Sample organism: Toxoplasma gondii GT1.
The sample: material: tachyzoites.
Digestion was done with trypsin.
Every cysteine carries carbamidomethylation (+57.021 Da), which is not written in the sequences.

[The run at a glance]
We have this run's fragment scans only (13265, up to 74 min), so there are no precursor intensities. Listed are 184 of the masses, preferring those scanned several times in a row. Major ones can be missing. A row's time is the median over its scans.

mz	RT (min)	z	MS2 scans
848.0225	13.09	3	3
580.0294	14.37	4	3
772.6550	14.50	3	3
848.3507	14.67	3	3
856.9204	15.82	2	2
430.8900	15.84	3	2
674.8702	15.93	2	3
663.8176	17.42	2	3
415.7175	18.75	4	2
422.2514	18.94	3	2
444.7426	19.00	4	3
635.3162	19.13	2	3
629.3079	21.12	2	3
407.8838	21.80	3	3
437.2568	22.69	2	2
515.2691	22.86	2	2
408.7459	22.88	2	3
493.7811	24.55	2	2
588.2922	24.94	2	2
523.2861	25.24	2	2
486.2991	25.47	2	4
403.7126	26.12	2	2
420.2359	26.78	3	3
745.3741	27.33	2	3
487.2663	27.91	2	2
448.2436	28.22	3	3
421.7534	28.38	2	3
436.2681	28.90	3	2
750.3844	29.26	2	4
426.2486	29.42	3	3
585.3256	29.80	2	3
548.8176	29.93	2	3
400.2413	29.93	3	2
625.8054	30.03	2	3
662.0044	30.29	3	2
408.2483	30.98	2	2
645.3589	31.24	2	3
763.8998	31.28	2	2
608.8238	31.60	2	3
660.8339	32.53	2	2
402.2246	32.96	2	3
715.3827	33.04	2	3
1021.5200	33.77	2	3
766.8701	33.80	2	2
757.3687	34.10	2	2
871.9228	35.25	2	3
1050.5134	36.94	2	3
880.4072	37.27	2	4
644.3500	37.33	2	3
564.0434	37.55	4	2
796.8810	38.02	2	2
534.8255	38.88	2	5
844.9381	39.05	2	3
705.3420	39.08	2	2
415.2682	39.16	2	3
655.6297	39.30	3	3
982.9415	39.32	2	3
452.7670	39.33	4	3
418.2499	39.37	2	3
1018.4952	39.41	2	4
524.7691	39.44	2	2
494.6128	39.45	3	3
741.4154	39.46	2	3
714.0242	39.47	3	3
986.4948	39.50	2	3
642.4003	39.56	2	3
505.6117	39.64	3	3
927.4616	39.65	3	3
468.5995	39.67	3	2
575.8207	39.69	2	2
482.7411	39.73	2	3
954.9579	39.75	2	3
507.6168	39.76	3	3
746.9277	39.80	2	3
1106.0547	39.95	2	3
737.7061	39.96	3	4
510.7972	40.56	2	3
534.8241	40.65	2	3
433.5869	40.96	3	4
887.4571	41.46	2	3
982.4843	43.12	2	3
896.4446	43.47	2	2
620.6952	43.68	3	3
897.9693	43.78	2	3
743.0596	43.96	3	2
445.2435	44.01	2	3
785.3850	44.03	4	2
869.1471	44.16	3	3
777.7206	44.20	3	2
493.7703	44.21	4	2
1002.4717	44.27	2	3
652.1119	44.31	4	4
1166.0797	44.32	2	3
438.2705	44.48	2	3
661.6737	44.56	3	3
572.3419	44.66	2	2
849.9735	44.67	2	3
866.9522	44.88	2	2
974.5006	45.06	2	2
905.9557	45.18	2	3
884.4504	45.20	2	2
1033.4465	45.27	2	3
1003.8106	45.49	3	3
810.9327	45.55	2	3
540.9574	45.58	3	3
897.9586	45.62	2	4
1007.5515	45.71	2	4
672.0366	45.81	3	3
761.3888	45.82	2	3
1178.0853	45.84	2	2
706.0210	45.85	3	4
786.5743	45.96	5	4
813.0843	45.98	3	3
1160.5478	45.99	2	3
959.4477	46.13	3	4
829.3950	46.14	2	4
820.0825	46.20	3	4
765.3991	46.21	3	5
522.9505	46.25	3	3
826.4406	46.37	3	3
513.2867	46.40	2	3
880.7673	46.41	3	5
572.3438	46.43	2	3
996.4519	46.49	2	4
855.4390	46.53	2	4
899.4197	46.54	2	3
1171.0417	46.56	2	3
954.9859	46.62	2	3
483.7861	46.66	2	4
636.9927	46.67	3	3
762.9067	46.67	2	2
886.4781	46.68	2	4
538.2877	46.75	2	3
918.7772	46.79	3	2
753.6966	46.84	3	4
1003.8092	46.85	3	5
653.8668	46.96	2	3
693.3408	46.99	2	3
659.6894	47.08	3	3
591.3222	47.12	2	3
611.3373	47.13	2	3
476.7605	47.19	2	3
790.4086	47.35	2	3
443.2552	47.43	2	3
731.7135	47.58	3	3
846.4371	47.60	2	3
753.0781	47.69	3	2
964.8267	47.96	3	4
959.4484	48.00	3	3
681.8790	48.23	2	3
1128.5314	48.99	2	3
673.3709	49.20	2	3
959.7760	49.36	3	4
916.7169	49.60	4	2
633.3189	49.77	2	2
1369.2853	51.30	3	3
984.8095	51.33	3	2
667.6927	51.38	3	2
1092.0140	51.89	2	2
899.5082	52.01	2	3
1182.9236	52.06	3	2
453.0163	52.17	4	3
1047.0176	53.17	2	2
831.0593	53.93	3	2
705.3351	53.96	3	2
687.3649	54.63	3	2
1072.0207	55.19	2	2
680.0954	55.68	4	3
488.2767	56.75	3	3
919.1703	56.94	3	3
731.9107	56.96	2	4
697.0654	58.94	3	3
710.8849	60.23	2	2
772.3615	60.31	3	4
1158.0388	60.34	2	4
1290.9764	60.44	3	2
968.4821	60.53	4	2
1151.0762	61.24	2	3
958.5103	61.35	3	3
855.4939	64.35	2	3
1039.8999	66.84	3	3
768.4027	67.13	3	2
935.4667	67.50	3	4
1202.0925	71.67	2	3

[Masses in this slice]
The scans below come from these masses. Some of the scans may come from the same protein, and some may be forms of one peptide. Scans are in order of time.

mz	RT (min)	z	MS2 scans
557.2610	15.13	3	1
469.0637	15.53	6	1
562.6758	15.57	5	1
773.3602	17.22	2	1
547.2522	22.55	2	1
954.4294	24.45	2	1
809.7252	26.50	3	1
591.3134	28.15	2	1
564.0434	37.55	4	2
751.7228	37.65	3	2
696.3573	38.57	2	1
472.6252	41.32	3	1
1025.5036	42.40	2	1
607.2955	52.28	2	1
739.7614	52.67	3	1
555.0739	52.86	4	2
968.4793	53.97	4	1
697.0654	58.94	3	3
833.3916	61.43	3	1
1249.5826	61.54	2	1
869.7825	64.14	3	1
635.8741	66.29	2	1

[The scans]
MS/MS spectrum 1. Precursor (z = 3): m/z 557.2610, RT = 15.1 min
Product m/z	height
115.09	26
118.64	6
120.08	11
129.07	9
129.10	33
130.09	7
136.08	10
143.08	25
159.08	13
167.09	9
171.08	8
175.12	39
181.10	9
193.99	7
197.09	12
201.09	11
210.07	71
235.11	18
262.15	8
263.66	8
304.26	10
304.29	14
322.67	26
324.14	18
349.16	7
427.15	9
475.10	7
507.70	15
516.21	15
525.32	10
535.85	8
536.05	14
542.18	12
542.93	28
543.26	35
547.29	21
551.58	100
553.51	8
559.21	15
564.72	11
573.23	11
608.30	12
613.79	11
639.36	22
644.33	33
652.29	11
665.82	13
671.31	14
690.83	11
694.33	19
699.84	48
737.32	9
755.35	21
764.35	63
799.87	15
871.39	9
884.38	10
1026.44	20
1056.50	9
Interpreted peaks: a2+ = 115.09, b2+ = 143.08, y1+ = 175.12, AE internal = 201.09, y6++ = 322.67, y5+ = 547.29, precursor-NH3+++ = 551.58, y6+ = 644.33, y12++ = 671.31, y13-H2O++ = 690.83, y13++ = 699.84, y14-H2O++ = 755.35, y14++ = 764.35, y15++ = 799.87, b10+ = 1026.44, y10+ = 1056.50
Shortlist:
1. AAEGERPEGEPTAAER (confidence 99%)
Protein: Uncharacterized protein (TGGT1_235420, S7W632)

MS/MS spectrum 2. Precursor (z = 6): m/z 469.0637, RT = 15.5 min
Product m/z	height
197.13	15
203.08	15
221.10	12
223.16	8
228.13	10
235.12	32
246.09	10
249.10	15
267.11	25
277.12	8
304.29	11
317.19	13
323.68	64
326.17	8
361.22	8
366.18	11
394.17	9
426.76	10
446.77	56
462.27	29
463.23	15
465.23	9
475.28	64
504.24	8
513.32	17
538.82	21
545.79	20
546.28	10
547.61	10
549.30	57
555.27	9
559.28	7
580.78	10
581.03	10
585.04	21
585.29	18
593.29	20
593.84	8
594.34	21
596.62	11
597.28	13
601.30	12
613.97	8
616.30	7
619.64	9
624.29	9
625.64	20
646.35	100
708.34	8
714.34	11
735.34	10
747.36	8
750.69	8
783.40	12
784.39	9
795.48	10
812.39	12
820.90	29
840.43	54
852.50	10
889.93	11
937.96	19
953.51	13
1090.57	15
Interpreted peaks: PV internal = 197.13, AM internal = 203.08, b3+ = 228.13, HP internal = 235.12, MN internal = 246.09, EH-H2O internal = 249.10, EH internal = 267.11, y6++ = 323.68, PVE internal = 326.17, y3+ = 361.22, VEH internal = 366.18, y4+ = 462.27, PVEH internal = 463.23, y10++ = 545.79, y16+++ = 547.61, y5+ = 549.30, y17+++ = 593.29, y11-NH3++ = 601.30, y18+++ = 625.64, y6+ = 646.35, y20+++ = 714.34, y21+++ = 747.36, y7+ = 783.40, y16-NH3++ = 812.39, y16++ = 820.90, y8+ = 840.43, y18++ = 937.96, y9+ = 953.51, y10+ = 1090.57
Shortlist:
1. GVAMNPVEHPHGGGNHQHIGHPSTVSR (confidence 99%)
Protein: Ribosomal protein RPL8 (TGGT1_204020, A0A125YV56)

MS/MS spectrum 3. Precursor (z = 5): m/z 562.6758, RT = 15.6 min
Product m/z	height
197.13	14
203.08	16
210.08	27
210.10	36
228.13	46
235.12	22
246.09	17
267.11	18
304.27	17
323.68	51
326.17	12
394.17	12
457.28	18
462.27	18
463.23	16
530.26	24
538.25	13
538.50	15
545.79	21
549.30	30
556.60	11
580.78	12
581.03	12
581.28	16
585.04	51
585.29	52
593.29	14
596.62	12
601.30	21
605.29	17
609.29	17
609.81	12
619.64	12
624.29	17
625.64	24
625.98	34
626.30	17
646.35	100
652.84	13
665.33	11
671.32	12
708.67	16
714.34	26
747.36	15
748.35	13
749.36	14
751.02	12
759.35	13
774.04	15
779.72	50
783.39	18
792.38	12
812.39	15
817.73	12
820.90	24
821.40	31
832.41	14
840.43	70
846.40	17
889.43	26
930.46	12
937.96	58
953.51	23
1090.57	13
The same neutral mass as scan 2, in a different charge state and at about the same time. Shared peaks include that scan's y10+, y10++, y16++, y17+++, y18++, y18+++, y20+++ and y21+++.
Interpreted peaks: PV internal = 197.13, AM internal = 203.08, b3+ = 228.13, HP internal = 235.12, MN internal = 246.09, EH internal = 267.11, y6++ = 323.68, PVE internal = 326.17, y4+ = 462.27, PVEH internal = 463.23, y10++ = 545.79, y5+ = 549.30, b11++ = 585.29, y17+++ = 593.29, y11-NH3++ = 601.30, b12-NH3++ = 605.29, y11++ = 609.81, y18+++ = 625.64, y6+ = 646.35, y19+++ = 671.32, y20+++ = 714.34, y21+++ = 747.36, y22+++ = 779.72, y15-H2O++ = 783.39, y15++ = 792.38, y16-NH3++ = 812.39, y23+++ = 817.73, y16++ = 820.90, y16++ isotope = 821.40, y8+ = 840.43, y17++ = 889.43, y18++ = 937.96, y9+ = 953.51, y10+ = 1090.57
Shortlist:
1. GVAMNPVEHPHGGGNHQHIGHPSTVSR (confidence 99%)
Protein: Ribosomal protein RPL8 (TGGT1_204020, A0A125YV56)

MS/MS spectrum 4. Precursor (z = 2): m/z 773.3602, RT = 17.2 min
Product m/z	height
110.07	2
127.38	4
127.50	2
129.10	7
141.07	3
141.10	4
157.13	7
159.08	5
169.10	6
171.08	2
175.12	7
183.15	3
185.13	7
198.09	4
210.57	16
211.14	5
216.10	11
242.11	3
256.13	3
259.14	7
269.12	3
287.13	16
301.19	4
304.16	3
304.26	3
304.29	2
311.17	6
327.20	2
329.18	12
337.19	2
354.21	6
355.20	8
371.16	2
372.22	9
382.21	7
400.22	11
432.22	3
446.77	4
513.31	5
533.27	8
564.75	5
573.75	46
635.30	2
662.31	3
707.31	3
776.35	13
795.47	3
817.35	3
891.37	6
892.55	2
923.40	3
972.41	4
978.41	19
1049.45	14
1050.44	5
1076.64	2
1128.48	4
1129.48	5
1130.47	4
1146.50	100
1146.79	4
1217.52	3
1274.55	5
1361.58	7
Interpreted peaks: AS-H2O internal = 141.07, AP-CO internal = 141.10, a2+ = 157.13, AS internal = 159.08, AP internal = 169.10, y1+ = 175.12, b2+ = 185.13, ASG-H2O internal = 198.09, ASG internal = 216.10, PAS internal = 256.13, y2-NH3+ = 287.13, a4+ = 301.19, y2+ = 304.16, b4-H2O+ = 311.17, b4+ = 329.18, PASD internal = 371.16, a5+ = 372.22, b5-H2O+ = 382.21, b5+ = 400.22, y3+ = 432.22, y4+ = 533.27, y10-H2O++ = 564.75, y10++ = 573.75, y5+ = 662.31, y6+ = 776.35, y7+ = 891.37, y8+ = 978.41, y9+ = 1049.45, y10-H2O+ = 1128.48, y10-NH3+ = 1129.48, y10+ = 1146.50, y11+ = 1217.52, y12+ = 1274.55, y13+ = 1361.58
Shortlist:
1. LASGAPASDNETQER (confidence 99%)
Protein: Rhoptry kinase family protein ROP33 (TGGT1_201130, S7UV83)

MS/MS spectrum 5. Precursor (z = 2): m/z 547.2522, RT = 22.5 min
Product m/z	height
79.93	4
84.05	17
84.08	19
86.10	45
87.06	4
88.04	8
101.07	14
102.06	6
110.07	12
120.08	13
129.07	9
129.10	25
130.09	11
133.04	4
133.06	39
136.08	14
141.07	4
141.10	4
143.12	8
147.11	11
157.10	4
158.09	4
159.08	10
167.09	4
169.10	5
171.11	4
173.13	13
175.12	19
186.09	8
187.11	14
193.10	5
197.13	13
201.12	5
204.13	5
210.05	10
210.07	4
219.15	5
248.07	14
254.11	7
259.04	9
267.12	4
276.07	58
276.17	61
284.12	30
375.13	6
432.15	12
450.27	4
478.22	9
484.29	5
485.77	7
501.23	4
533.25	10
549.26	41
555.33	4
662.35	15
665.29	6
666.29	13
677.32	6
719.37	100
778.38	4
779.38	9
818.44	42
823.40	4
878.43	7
Interpreted peaks: imm. L/I = 86.10, a1+ = 88.04, VG-CO internal = 129.10, imm. C(cam) = 133.04, AS-H2O internal = 141.07, GI-CO internal = 143.12, VG internal = 157.10, y1-NH3+ = 158.09, AS internal = 159.08, GI internal = 171.11, y1+ = 175.12, a2+ = 248.07, b2+ = 276.07, y2+ = 276.17, b3+ = 375.13, b4+ = 432.15, y5+ = 549.26, y6+ = 662.35, y7+ = 719.37, y8+ = 818.44
Shortlist:
1. DCVGIASDTR (confidence 99%)
Protein: Proteasome beta subunit (TGGT1_314090, A0A125YJH3)

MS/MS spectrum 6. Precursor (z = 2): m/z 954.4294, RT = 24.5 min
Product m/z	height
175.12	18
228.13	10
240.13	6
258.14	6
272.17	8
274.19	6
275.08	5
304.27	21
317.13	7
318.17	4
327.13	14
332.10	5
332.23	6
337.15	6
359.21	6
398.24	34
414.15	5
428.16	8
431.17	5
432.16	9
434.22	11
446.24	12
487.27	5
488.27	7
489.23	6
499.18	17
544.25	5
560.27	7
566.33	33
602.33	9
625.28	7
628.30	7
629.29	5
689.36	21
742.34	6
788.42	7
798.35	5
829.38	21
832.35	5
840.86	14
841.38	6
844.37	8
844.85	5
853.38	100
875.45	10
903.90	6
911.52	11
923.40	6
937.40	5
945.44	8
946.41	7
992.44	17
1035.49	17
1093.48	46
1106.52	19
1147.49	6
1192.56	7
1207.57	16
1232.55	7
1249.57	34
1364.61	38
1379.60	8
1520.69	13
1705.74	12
Interpreted peaks: y1+ = 175.12, y2+ = 272.17, PGGD internal = 327.13, y3+ = 359.21, y4+ = 446.24, PGGDGD internal = 499.18, y6+ = 602.33, y7+ = 689.36, y8+ = 788.42, y18-H2O++ = 844.37, y18-NH3++ = 844.85, y18++ = 853.38, y9+ = 875.45, y19++ = 903.90, y10+ = 1035.49, y11+ = 1106.52, y12+ = 1207.57, y14+ = 1379.60, y18+ = 1705.74
Shortlist:
1. TTPGGDGDTACSVSGVSSPR (confidence 99%)
Protein: Uncharacterized protein (TGGT1_235420, S7W632)

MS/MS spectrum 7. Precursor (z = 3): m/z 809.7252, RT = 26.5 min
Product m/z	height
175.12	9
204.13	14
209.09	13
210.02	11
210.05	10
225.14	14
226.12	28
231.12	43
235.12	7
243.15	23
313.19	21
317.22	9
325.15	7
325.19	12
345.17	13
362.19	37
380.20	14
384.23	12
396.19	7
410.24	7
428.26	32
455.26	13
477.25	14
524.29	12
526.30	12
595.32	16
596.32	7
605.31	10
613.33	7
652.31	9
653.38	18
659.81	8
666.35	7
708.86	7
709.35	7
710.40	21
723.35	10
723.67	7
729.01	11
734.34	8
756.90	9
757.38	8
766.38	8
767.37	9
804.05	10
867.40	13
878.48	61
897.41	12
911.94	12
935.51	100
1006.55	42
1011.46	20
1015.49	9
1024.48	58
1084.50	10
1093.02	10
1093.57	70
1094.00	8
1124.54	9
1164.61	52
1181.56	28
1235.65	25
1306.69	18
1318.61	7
Interpreted peaks: y2+ = 204.13, b2-H2O+ = 225.14, b2-NH3+ = 226.12, b2+ = 243.15, y3+ = 317.22, PQV internal = 325.19, b3-H2O+ = 362.19, b3+ = 380.20, b11++ = 652.31, y11++ = 659.81, b12++ = 708.86, y18+++ = 729.01, y6+ = 734.34, precursor-NH3+++ = 804.05, y7+ = 897.41, b15++ = 911.94, y8+ = 1011.46, y17++ = 1024.48, y18-NH3++ = 1084.50, y18++ = 1093.02, y9+ = 1124.54, y10+ = 1181.56
Shortlist:
1. NKHPQVFEEHGLNYEQCLGK (confidence 99%)
Protein: Eukaryotic translation initiation factor 3 subunit M (TGGT1_217820, A0A125YQU9)

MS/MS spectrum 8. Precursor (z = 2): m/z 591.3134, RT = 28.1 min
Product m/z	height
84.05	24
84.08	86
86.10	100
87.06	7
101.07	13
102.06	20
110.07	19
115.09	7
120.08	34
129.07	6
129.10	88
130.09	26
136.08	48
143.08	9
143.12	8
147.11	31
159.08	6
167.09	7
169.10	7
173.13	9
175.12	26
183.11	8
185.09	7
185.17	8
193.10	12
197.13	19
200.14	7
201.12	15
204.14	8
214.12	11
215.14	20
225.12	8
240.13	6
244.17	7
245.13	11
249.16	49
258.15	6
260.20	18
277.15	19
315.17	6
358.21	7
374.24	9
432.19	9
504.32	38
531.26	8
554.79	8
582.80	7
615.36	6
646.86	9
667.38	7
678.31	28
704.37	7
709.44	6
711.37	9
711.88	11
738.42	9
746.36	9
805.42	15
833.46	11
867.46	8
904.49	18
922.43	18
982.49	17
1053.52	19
Interpreted peaks: imm. E-H2O = 84.05, imm. K-NH3 = 84.08, imm. L/I = 86.10, imm. E = 102.06, imm. F = 120.08, y1-H2O+ = 129.10, y1-NH3+ = 130.09, imm. Y = 136.08, y1+ = 147.11, b2-NH3+ = 183.11, b2+ = 200.14, y2+ = 260.20, b3+ = 315.17, PFL internal = 358.21, y4+ = 504.32, precursor-NH3++ = 582.80, y5+ = 667.38, b6+ = 678.31, y6+ = 738.42, y7+ = 867.46, b8+ = 922.43, y8+ = 982.49, y9+ = 1053.52
Shortlist:
1. KADEAYPFLK (confidence 99%)
Protein: Eukaryotic translation initiation factor 3 subunit M (TGGT1_217820, A0A125YQU9)

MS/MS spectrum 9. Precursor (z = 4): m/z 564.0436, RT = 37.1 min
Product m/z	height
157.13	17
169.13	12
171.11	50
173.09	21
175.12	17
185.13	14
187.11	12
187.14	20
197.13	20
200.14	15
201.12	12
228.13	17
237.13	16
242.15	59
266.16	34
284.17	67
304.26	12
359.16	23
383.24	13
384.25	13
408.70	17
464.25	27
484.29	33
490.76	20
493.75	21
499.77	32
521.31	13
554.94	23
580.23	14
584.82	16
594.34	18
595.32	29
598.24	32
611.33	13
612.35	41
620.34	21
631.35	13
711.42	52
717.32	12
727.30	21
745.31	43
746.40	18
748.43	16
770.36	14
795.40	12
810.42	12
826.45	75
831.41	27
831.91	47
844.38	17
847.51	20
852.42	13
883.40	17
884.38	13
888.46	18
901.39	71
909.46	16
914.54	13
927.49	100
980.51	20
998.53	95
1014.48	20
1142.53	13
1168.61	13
Interpreted peaks: LA-CO internal = 157.13, GL internal = 171.11, AT internal = 173.09, LA internal = 185.13, VQ-CO internal = 200.14, TV internal = 201.12, VQ internal = 228.13, VH internal = 237.13, GLA internal = 242.15, y2-H2O+ = 266.16, y2+ = 284.17, y3+ = 383.24, y8++ = 464.25, y4+ = 484.29, y9-H2O++ = 490.76, y9++ = 499.77, b5-H2O+ = 580.23, y11++ = 584.82, y5-H2O+ = 594.34, y5-NH3+ = 595.32, b5+ = 598.24, y12-H2O++ = 611.33, y5+ = 612.35, y12++ = 620.34, y6+ = 711.42, a6+ = 717.32, b6-H2O+ = 727.30, b6+ = 745.31, y15-NH3++ = 746.40, y7+ = 826.45, b7+ = 844.38, b8-H2O+ = 883.40, b8-NH3+ = 884.38, b8+ = 901.39, y8-H2O+ = 909.46, y8+ = 927.49, y9-H2O+ = 980.51, y9+ = 998.53, b9+ = 1014.48, b11+ = 1142.53, y11+ = 1168.61
Shortlist:
1. MNNHTFVGLAGLATDVQTVHK (confidence 99%)
Protein: Proteasome beta subunit (TGGT1_314090, A0A125YJH3)

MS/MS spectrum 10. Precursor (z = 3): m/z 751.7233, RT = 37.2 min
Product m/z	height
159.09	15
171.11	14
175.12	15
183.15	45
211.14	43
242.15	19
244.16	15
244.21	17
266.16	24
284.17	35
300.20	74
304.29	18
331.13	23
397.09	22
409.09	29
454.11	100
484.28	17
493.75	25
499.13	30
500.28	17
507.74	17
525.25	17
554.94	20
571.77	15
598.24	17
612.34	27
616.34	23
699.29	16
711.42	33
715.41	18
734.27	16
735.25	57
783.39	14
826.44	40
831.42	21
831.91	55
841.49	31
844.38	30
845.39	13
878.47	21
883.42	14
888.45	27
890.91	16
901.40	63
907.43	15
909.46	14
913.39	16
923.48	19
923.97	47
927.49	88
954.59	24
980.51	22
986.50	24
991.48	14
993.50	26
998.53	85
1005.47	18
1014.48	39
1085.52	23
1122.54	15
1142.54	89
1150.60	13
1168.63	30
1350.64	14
The same neutral mass as scan 9, at another charge and at about the same time. Shared peaks include that scan's y2+, y4+, y5+, y6+, y7+, y8+, y9+ and y11+.
Interpreted peaks: GLA internal = 242.15, y2-H2O+ = 266.16, y2+ = 284.17, y4+ = 484.28, b9++ = 507.74, b11++ = 571.77, b5+ = 598.24, y5+ = 612.34, y6+ = 711.42, y7+ = 826.44, b7+ = 844.38, b8+ = 901.40, y8+ = 927.49, y9-H2O+ = 980.51, y9+ = 998.53, b9+ = 1014.48, b10+ = 1085.52, b11+ = 1142.54, y11-H2O+ = 1150.60, y11+ = 1168.63
Shortlist:
1. MNNHTFVGLAGLATDVQTVHK (confidence 99%)
Protein: Proteasome beta subunit (TGGT1_314090, A0A125YJH3)

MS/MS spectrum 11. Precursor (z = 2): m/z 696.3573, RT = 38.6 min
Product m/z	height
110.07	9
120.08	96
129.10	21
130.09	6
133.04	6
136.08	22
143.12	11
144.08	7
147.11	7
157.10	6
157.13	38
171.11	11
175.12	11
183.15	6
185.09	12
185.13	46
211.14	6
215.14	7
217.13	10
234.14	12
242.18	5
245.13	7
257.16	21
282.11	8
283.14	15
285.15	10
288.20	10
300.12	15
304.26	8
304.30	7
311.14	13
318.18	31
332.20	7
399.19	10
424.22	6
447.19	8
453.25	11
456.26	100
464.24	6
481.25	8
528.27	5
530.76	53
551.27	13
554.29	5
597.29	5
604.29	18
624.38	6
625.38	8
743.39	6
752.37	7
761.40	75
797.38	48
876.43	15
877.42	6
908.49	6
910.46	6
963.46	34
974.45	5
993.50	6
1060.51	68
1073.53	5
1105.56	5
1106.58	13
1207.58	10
Interpreted peaks: imm. F = 120.08, y1-H2O+ = 129.10, y1-NH3+ = 130.09, y1+ = 147.11, PS-CO internal = 157.10, a2+ = 157.13, PL-CO internal = 183.15, PS internal = 185.09, b2+ = 185.13, PL internal = 211.14, FP-CO internal = 217.13, y2+ = 234.14, FP internal = 245.13, PSD-H2O internal = 282.11, PSD internal = 300.12, b3+ = 332.20, FPSD internal = 447.19, y4+ = 464.24, PLSTE internal = 528.27, y10++ = 530.76, y5+ = 551.27, PSDPLS internal = 597.29, y11++ = 604.29, y7-H2O+ = 743.39, y7+ = 761.40, y8+ = 876.43, b9-H2O+ = 910.46, y9+ = 963.46, y10+ = 1060.51, y11+ = 1207.58
Shortlist:
1. AIFPSDPLSTESK (confidence 99%)
Protein: Transmembrane protein (TGGT1_320740, S7VSN5)

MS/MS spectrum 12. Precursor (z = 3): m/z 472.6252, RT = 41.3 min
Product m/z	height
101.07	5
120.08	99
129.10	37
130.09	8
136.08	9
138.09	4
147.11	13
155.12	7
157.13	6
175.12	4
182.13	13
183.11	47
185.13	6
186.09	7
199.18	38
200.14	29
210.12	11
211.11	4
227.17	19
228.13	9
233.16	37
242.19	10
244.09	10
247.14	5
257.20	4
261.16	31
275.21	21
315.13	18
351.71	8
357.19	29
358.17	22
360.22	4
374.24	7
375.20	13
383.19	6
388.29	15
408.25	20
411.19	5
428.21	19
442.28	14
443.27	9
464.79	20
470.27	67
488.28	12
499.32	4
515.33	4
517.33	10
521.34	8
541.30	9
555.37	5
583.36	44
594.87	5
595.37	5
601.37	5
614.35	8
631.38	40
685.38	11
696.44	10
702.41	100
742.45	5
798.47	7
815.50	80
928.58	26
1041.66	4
Interpreted peaks: a1+ = 101.07, imm. F = 120.08, y1-H2O+ = 129.10, y1-NH3+ = 130.09, y1+ = 147.11, LA-CO internal = 157.13, LA internal = 185.13, AN internal = 186.09, LI-CO internal = 199.18, a2+ = 200.14, b2-H2O+ = 210.12, b2-NH3+ = 211.11, LI internal = 227.17, b2+ = 228.13, FL-CO internal = 233.16, LK internal = 242.19, NE internal = 244.09, VF internal = 247.14, y2-H2O+ = 257.20, FL internal = 261.16, y2+ = 275.21, ANE internal = 315.13, y6++ = 351.71, b3-H2O+ = 357.19, b3-NH3+ = 358.17, VFL internal = 360.22, FLI internal = 374.24, b3+ = 375.20, y3+ = 388.29, y7++ = 408.25, LANE internal = 428.21, y8++ = 464.79, b4-H2O+ = 470.27, b4+ = 488.28, y4-H2O+ = 499.32, y4+ = 517.33, y9++ = 521.34, b5-H2O+ = 583.36, y10++ = 594.87, y10++ isotope = 595.37, b5+ = 601.37, y5-NH3+ = 614.35, y5+ = 631.38, y6-NH3+ = 685.38, b6-H2O+ = 696.44, y6+ = 702.41, y7-NH3+ = 798.47, y7+ = 815.50, y8+ = 928.58, y9+ = 1041.66
Shortlist:
1. QVFLILANELKK (confidence 99%)
Protein: Eukaryotic translation initiation factor 3 subunit M (TGGT1_217820, A0A125YQU9)

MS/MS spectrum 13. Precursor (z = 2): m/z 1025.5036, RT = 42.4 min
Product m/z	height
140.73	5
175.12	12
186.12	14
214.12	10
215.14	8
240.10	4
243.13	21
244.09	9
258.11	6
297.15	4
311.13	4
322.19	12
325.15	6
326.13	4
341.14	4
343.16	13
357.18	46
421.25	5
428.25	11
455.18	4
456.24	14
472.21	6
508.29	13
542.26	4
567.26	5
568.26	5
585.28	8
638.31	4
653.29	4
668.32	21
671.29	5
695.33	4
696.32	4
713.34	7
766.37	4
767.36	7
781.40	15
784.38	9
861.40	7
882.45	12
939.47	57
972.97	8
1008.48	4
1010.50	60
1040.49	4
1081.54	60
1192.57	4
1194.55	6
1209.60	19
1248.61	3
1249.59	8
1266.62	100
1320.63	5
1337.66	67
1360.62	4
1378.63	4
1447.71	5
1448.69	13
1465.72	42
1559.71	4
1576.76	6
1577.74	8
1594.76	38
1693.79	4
Interpreted peaks: y1+ = 175.12, NV-CO internal = 186.12, NV internal = 214.12, a2+ = 215.14, EQ-H2O internal = 240.10, b2+ = 243.13, EN internal = 244.09, EQ internal = 258.11, y2+ = 322.19, ENV-H2O internal = 325.15, ENV internal = 343.16, b3+ = 357.18, y3+ = 421.25, b4+ = 456.24, ENVE internal = 472.21, y4+ = 508.29, b5-NH3+ = 568.26, b5+ = 585.28, y5+ = 668.32, b6-H2O+ = 695.33, b6-NH3+ = 696.32, b6+ = 713.34, b7-H2O+ = 766.37, b7-NH3+ = 767.36, y6+ = 781.40, b7+ = 784.38, y7+ = 882.45, y8+ = 939.47, y9+ = 1010.50, b10+ = 1040.49, y10+ = 1081.54, y11-NH3+ = 1192.57, y11+ = 1209.60, y12-H2O+ = 1248.61, y12-NH3+ = 1249.59, y12+ = 1266.62, y13-NH3+ = 1320.63, y13+ = 1337.66, y14-H2O+ = 1447.71, y14-NH3+ = 1448.69, y14+ = 1465.72, y15-H2O+ = 1576.76, y15-NH3+ = 1577.74, y15+ = 1594.76
Shortlist:
1. IENVEQAGQAAGTLCSVFR (confidence 99%)
Protein: Eukaryotic translation initiation factor 3 subunit M (TGGT1_217820, A0A125YQU9)

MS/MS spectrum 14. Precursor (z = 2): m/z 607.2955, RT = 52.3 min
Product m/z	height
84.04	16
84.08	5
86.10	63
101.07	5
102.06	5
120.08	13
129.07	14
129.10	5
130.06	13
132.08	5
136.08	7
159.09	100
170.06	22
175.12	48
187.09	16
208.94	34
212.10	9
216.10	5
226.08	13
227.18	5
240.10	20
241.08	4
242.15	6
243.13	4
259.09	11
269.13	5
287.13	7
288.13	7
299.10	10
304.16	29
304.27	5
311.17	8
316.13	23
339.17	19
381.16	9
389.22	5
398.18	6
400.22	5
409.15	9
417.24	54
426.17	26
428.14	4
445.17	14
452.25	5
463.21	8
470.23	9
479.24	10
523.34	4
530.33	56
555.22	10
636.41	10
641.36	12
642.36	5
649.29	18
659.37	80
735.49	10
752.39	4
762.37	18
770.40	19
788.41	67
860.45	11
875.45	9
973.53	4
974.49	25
Interpreted peaks: a1+ = 84.04, imm. L/I = 86.10, imm. Q = 101.07, imm. E = 102.06, imm. W = 159.09, y1+ = 175.12, a2+ = 212.10, LL internal = 227.18, b2+ = 240.10, EE-H2O internal = 241.08, EL internal = 243.13, EE internal = 259.09, y2-NH3+ = 287.13, WE-CO internal = 288.13, y2+ = 304.16, WE internal = 316.13, a3+ = 398.18, y3-NH3+ = 400.22, b3-NH3+ = 409.15, y3+ = 417.24, b3+ = 426.17, WEE internal = 445.17, y7-NH3++ = 479.24, y4+ = 530.33, b4+ = 555.22, y5-H2O+ = 641.36, y5+ = 659.37, y6-H2O+ = 770.40, y6+ = 788.41, y7+ = 974.49
Shortlist:
1. (-17.03)-QQWEELLER (confidence 99%)
Protein: Eukaryotic translation initiation factor 3 subunit M (TGGT1_217820, A0A125YQU9)

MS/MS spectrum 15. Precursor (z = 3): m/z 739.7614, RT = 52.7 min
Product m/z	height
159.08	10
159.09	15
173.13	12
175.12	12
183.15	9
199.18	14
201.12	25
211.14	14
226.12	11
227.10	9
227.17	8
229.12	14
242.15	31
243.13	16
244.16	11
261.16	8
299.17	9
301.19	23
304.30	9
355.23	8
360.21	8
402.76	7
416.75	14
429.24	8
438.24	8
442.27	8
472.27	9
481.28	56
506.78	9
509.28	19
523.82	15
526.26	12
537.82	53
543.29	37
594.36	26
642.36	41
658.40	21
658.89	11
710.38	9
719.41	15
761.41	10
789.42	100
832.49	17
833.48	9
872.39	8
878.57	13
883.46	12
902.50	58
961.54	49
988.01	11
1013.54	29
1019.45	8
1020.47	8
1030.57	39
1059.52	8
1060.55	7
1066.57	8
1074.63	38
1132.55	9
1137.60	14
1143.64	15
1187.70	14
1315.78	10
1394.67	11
Interpreted peaks: PL-CO internal = 183.15, LI-CO internal = 199.18, PL internal = 211.14, LI internal = 227.17, LQ internal = 242.15, IE internal = 243.13, y2+ = 244.16, IF internal = 261.16, b3+ = 301.19, LLQ internal = 355.23, b7++ = 360.21, b8++ = 416.75, y4+ = 429.24, b4+ = 438.24, b9-H2O++ = 472.27, b9++ = 481.28, b5+ = 509.28, y5-NH3+ = 526.26, b10++ = 537.82, y5+ = 543.29, b11++ = 594.36, y6+ = 642.36, b12++ = 658.40, b7+ = 719.41, y7+ = 789.42, b8+ = 832.49, y8+ = 902.50, b9+ = 961.54, y9-NH3+ = 1013.54, y9+ = 1030.57, b10+ = 1074.63, y10+ = 1143.64, b11+ = 1187.70, b12+ = 1315.78
Shortlist:
1. KTAHAPLIELLQIFVNQGPK (confidence 99%)
Protein: Eukaryotic translation initiation factor 3 subunit M (TGGT1_217820, A0A125YQU9)

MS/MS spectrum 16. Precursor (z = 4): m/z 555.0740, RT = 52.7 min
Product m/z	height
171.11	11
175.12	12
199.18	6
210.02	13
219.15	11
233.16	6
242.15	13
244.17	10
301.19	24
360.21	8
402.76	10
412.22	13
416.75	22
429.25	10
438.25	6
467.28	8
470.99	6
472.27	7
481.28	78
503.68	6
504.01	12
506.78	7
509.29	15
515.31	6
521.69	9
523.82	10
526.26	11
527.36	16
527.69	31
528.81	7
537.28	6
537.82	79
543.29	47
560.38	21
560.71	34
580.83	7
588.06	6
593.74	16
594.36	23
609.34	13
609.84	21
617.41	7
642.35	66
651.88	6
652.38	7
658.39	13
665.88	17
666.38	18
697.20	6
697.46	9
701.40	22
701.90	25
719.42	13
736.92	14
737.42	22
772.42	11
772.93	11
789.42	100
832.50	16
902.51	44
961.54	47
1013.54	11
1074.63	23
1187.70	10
Same neutral mass as scan 15, in a different charge state and at about the same time. The peaks in common include scan 15's b11++, b12++, y2+, y4+, y5+, y6+, y7+ and y8+.
Interpreted peaks: LQ internal = 242.15, y2+ = 244.17, b3+ = 301.19, b7++ = 360.21, y4-NH3+ = 412.22, b8++ = 416.75, y4+ = 429.25, b4+ = 438.25, b9-H2O++ = 472.27, b9++ = 481.28, b5+ = 509.29, y5-NH3+ = 526.26, b10-H2O++ = 528.81, b10++ = 537.82, y5+ = 543.29, b11++ = 594.36, y6+ = 642.35, b12++ = 658.39, b7+ = 719.42, y7+ = 789.42, b8+ = 832.50, y8+ = 902.51, b9+ = 961.54, y9-NH3+ = 1013.54, b10+ = 1074.63, b11+ = 1187.70
Shortlist:
1. KTAHAPLIELLQIFVNQGPK (confidence 99%)
Protein: Eukaryotic translation initiation factor 3 subunit M (TGGT1_217820, A0A125YQU9)

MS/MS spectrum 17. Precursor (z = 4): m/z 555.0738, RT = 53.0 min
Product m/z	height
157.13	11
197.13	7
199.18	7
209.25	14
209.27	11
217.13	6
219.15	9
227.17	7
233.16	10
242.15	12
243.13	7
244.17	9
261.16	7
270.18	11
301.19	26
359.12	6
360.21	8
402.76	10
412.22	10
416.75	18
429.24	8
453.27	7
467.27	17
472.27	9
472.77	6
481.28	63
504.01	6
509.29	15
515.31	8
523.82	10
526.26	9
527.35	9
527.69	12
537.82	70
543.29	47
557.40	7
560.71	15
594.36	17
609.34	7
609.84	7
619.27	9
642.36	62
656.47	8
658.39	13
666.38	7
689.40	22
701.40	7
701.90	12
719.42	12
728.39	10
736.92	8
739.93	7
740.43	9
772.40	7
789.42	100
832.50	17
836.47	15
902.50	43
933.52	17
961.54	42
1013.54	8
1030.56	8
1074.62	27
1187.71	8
Same precursor as scan 16 and at about the same time. Shared peaks include that scan's b11++, b12++, y2+, y4+, y5+, y6+, y7+ and y8+.
Interpreted peaks: LI-CO internal = 199.18, LI internal = 227.17, IF-CO internal = 233.16, LQ internal = 242.15, IE internal = 243.13, y2+ = 244.17, IF internal = 261.16, b3+ = 301.19, b7++ = 360.21, y4-NH3+ = 412.22, b8++ = 416.75, y4+ = 429.24, PLIE internal = 453.27, b9-H2O++ = 472.27, b9-NH3++ = 472.77, b9++ = 481.28, b5+ = 509.29, y5-NH3+ = 526.26, b10++ = 537.82, y5+ = 543.29, b11++ = 594.36, y6+ = 642.36, b12++ = 658.39, b7+ = 719.42, y7-NH3+ = 772.40, y7+ = 789.42, b8+ = 832.50, y8+ = 902.50, b9+ = 961.54, y9-NH3+ = 1013.54, y9+ = 1030.56, b10+ = 1074.62, b11+ = 1187.71
Shortlist:
1. KTAHAPLIELLQIFVNQGPK (confidence 99%)
Protein: Eukaryotic translation initiation factor 3 subunit M (TGGT1_217820, A0A125YQU9)

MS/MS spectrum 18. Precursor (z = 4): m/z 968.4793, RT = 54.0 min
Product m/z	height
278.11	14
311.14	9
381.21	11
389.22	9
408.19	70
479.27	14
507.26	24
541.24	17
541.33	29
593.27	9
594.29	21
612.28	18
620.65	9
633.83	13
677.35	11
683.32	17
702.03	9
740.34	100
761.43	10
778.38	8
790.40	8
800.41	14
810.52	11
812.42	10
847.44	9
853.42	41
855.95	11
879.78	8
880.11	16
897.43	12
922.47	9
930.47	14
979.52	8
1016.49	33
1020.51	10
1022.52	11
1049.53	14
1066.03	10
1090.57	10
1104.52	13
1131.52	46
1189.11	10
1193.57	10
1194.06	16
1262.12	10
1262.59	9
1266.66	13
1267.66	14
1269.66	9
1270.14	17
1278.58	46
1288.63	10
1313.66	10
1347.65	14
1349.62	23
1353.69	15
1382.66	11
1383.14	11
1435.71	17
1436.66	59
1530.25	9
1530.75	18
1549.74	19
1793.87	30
Interpreted peaks: YF internal = 311.14, y3+ = 381.21, PYF internal = 408.19, PYFV internal = 507.26, y4+ = 541.24, PETHQ internal = 593.27, PYFVS internal = 594.29, y5+ = 612.28, y6+ = 683.32, y7+ = 740.34, b22+++ = 812.42, b16-H2O++ = 847.44, y8+ = 853.42, y16++ = 897.43, y9+ = 1016.49, y28+++ = 1020.51, y29+++ = 1049.53, y10+ = 1131.52, y21++ = 1193.57, y21++ isotope = 1194.06, y11+ = 1278.58, b24-NH3++ = 1288.63, y12+ = 1349.62, y25++ = 1382.66, y13+ = 1436.66, y28++ = 1530.25, y28++ isotope = 1530.75, y14+ = 1549.74, y16+ = 1793.87
Shortlist:
1. FAPYFVSPVVAGLHPETHQPFLSAFDYIGAACYAK (confidence 99%)
Protein: Proteasome beta subunit (TGGT1_314090, A0A125YJH3)

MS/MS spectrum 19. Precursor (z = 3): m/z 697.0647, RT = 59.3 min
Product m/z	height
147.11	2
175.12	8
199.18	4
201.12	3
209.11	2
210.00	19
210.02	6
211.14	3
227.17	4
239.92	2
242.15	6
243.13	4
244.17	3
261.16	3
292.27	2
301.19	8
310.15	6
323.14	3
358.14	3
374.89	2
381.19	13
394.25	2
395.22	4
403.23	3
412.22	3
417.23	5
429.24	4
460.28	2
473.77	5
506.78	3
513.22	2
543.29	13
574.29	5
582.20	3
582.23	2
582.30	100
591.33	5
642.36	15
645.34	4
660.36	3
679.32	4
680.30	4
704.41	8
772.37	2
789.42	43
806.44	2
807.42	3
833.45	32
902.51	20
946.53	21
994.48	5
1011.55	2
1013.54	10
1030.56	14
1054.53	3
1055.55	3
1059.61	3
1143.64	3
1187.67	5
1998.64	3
Against scan 15, this peptide measures about 128.09 Da lighter. Recurring here: that scan's y2+, y4+, y5+, y6+, y7+, y8+, y9+ and y10+. Shifted by that mass: scan 15's b4+ to 310.15 (b3+ here), b5+ to 381.19 (b4+ here), b7+ to 591.33 (b6+ here), b8+ to 704.41 (b7+ here), b9+ to 833.45 (b8+ here).
Interpreted peaks: y1+ = 147.11, LI-CO internal = 199.18, PL internal = 211.14, LI internal = 227.17, LQ internal = 242.15, IE internal = 243.13, y2+ = 244.17, IF internal = 261.16, y3+ = 301.19, b3+ = 310.15, b4+ = 381.19, y7++ = 395.22, y4-NH3+ = 412.22, b8++ = 417.23, y4+ = 429.24, b9++ = 473.77, y5+ = 543.29, b6+ = 591.33, y6+ = 642.36, b7+ = 704.41, y7+ = 789.42, b8+ = 833.45, y8+ = 902.51, b9+ = 946.53, y9-NH3+ = 1013.54, y9+ = 1030.56, b10+ = 1059.61, y10+ = 1143.64, b11+ = 1187.67
Shortlist:
1. TAHAPLIELLQIFVNQGPK (confidence 99%)
Protein: Eukaryotic translation initiation factor 3 subunit M (TGGT1_217820, A0A125YQU9)

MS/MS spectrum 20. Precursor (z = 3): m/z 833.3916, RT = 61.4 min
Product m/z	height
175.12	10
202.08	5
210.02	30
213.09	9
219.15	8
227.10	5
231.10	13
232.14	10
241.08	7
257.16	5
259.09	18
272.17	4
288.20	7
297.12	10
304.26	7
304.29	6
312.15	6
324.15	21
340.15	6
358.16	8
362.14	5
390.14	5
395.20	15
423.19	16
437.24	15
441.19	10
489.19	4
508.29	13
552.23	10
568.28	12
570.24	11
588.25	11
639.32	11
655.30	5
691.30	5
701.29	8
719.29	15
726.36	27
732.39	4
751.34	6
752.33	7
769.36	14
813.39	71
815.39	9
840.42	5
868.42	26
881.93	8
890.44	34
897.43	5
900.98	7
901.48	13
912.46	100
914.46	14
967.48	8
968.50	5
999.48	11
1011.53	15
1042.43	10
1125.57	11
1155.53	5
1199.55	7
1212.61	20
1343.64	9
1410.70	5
Interpreted peaks: y1+ = 175.12, SN internal = 202.08, PE internal = 227.10, a2+ = 231.10, y2+ = 232.14, b2-H2O+ = 241.08, b2+ = 259.09, PPE internal = 324.15, b3-H2O+ = 340.15, b3+ = 358.16, TEM internal = 362.14, y3+ = 395.20, PPEI internal = 437.24, b4-H2O+ = 441.19, y4+ = 508.29, PPEIM internal = 568.28, b5-H2O+ = 570.24, b5+ = 588.25, y5+ = 639.32, b6-H2O+ = 701.29, b6+ = 719.29, y6+ = 726.36, y7+ = 813.39, y16-NH3++ = 881.93, y16++ = 890.44, y8+ = 912.46, y9+ = 1011.53, b9+ = 1042.43, y10+ = 1125.57, b10+ = 1155.53, y11+ = 1212.61, y12+ = 1343.64
Shortlist:
1. EEVTEMPPEIMSNVVSSMLYGR (confidence 99%)
Protein: Proteasome beta subunit (TGGT1_314090, A0A125YJH3)

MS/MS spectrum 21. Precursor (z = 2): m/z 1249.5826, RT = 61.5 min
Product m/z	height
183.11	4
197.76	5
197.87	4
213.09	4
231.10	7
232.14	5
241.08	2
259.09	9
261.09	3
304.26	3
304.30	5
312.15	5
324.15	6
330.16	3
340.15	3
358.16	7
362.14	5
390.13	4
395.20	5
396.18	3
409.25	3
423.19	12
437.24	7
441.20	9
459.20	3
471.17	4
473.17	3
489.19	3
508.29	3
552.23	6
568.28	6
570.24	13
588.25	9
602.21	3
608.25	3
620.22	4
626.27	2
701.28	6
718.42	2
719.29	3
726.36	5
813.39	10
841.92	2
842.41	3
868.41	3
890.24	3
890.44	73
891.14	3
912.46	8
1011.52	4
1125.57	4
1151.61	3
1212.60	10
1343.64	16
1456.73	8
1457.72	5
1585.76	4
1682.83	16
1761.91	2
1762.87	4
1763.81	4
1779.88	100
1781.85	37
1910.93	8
The same neutral mass as scan 20, in a different charge state and at about the same time. Recurring here: scan 20's y6+, y7+, y8+, y9+, y10+, y11+, y12+ and y16++.
Interpreted peaks: a2+ = 231.10, y2+ = 232.14, b2-H2O+ = 241.08, b2+ = 259.09, EM internal = 261.09, PPE internal = 324.15, a3+ = 330.16, b3-H2O+ = 340.15, b3+ = 358.16, TEM internal = 362.14, y3+ = 395.20, PPEI internal = 437.24, b4-H2O+ = 441.20, b4+ = 459.20, y4+ = 508.29, PPEIM internal = 568.28, b5-H2O+ = 570.24, b5+ = 588.25, b6-H2O+ = 701.28, b6+ = 719.29, y6+ = 726.36, y7+ = 813.39, y15++ = 841.92, y16++ = 890.44, y8+ = 912.46, y9+ = 1011.52, y10+ = 1125.57, y11+ = 1212.60, y12+ = 1343.64, y13+ = 1456.73, y14+ = 1585.76, y15+ = 1682.83, y16-NH3+ = 1762.87, y16+ = 1779.88, y17+ = 1910.93
Shortlist:
1. EEVTEMPPEIMSNVVSSMLYGR (confidence 99%)
Protein: Proteasome beta subunit (TGGT1_314090, A0A125YJH3)

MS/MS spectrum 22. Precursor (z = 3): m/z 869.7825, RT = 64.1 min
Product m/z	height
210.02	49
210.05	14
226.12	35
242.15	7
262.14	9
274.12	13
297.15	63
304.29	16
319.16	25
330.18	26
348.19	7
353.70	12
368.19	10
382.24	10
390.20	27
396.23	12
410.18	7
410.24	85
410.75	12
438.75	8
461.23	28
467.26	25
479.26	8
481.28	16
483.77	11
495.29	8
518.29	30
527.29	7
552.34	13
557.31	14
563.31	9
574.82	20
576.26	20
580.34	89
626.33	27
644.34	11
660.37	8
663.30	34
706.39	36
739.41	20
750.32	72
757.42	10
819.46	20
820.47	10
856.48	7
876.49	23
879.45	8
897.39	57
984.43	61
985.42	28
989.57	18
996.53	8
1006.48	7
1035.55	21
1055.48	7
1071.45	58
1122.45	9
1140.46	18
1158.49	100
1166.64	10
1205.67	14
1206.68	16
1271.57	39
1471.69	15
Interpreted peaks: PQ internal = 226.12, QL internal = 242.15, y2+ = 262.14, APQ internal = 297.15, y3+ = 319.16, APQA internal = 368.19, y4+ = 390.20, b4+ = 396.23, PQAL internal = 410.24, y5+ = 461.23, b5+ = 467.26, a6+ = 552.34, PAQLF internal = 557.31, b6-NH3+ = 563.31, y6+ = 576.26, b6+ = 580.34, b7-NH3+ = 660.37, y7+ = 663.30, y8+ = 750.32, b9+ = 876.49, y9+ = 897.39, y10+ = 984.43, b10+ = 989.57, y11+ = 1071.45, y12-H2O+ = 1140.46, y12+ = 1158.49, b12-H2O+ = 1205.67, b12-H2O+ isotope = 1206.68, y13+ = 1271.57, y15+ = 1471.69
Shortlist:
1. VAPQALPAQLFSLLSSSFSSDAAGDK (confidence 99%)
Protein: Nop14-like family protein (TGGT1_313130, S7W1J7)

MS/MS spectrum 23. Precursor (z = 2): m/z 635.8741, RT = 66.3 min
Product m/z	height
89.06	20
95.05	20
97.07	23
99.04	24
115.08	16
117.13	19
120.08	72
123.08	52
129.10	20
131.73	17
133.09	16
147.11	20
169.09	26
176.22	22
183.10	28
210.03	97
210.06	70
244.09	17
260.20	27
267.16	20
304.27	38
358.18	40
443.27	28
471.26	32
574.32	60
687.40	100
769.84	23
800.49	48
Interpreted peaks: imm. F = 120.08, y1-H2O+ = 129.10, y1+ = 147.11, y2+ = 260.20, b3+ = 358.18, a4+ = 443.27, b4+ = 471.26, y5+ = 574.32, y6+ = 687.40, y7+ = 800.49
Shortlist:
1. (-17.03)-QVFLILANELK (confidence 99%)
Protein: Eukaryotic translation initiation factor 3 subunit M (TGGT1_217820, A0A125YQU9)

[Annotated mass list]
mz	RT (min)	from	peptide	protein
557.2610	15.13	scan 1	AAEGERPEGEPTAAER	Uncharacterized protein (S7W632)
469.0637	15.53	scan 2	GVAMNPVEHPHGGGNHQHIGHPSTVSR	Ribosomal protein RPL8 (A0A125YV56)
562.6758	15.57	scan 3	GVAMNPVEHPHGGGNHQHIGHPSTVSR	Ribosomal protein RPL8 (A0A125YV56)
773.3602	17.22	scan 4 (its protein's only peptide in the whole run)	LASGAPASDNETQER	Rhoptry kinase family protein ROP33 (S7UV83) (rests on one peptide)
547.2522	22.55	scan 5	DCVGIASDTR	Proteasome beta subunit (A0A125YJH3)
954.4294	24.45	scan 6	TTPGGDGDTACSVSGVSSPR	Uncharacterized protein (S7W632)
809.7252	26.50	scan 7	NKHPQVFEEHGLNYEQCLGK	Eukaryotic translation initiation factor 3 subunit M (A0A125YQU9)
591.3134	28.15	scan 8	KADEAYPFLK	Eukaryotic translation initiation factor 3 subunit M (A0A125YQU9)
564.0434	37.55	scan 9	MNNHTFVGLAGLATDVQTVHK	Proteasome beta subunit (A0A125YJH3)
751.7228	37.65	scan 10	MNNHTFVGLAGLATDVQTVHK	Proteasome beta subunit (A0A125YJH3)
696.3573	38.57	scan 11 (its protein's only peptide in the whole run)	AIFPSDPLSTESK	Transmembrane protein (S7VSN5) (rests on one peptide)
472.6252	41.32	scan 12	QVFLILANELKK	Eukaryotic translation initiation factor 3 subunit M (A0A125YQU9)
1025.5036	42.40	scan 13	IENVEQAGQAAGTLCSVFR	Eukaryotic translation initiation factor 3 subunit M (A0A125YQU9)
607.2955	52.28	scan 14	(-17.03)-QQWEELLER	Eukaryotic translation initiation factor 3 subunit M (A0A125YQU9)
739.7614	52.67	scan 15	KTAHAPLIELLQIFVNQGPK	Eukaryotic translation initiation factor 3 subunit M (A0A125YQU9)
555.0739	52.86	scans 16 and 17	KTAHAPLIELLQIFVNQGPK	Eukaryotic translation initiation factor 3 subunit M (A0A125YQU9)
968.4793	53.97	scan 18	FAPYFVSPVVAGLHPETHQPFLSAFDYIGAACYAK	Proteasome beta subunit (A0A125YJH3)
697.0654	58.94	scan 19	TAHAPLIELLQIFVNQGPK	Eukaryotic translation initiation factor 3 subunit M (A0A125YQU9)
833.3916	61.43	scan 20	EEVTEMPPEIMSNVVSSMLYGR	Proteasome beta subunit (A0A125YJH3)
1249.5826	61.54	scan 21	EEVTEMPPEIMSNVVSSMLYGR	Proteasome beta subunit (A0A125YJH3)
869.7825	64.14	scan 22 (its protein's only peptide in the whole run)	VAPQALPAQLFSLLSSSFSSDAAGDK	Nop14-like family protein (S7W1J7) (rests on one peptide)
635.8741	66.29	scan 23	(-17.03)-QVFLILANELK	Eukaryotic translation initiation factor 3 subunit M (A0A125YQU9)

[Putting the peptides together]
- Scans 1 and 6: 2 peptides of Uncharacterized protein (TGGT1_235420, S7W632). These scans cover residues 245-264 and 2152-2167 of its 4118 residues.
- Scans 5, 9, 10, 18, 20 and 21: 4 peptides of Proteasome beta subunit (TGGT1_314090, A0A125YJH3). These scans cover residues 16-25, 44-64, 77-98 and 100-134 of its 205 residues.
- Scans 7, 8, 12, 13, 14, 15, 16, 17, 19 and 23: 8 peptides of Eukaryotic translation initiation factor 3 subunit M (TGGT1_217820, A0A125YQU9). These scans cover residues 122-140, 210-221, 224-233, 286-305, 312-331 and 401-409 of its 463 residues.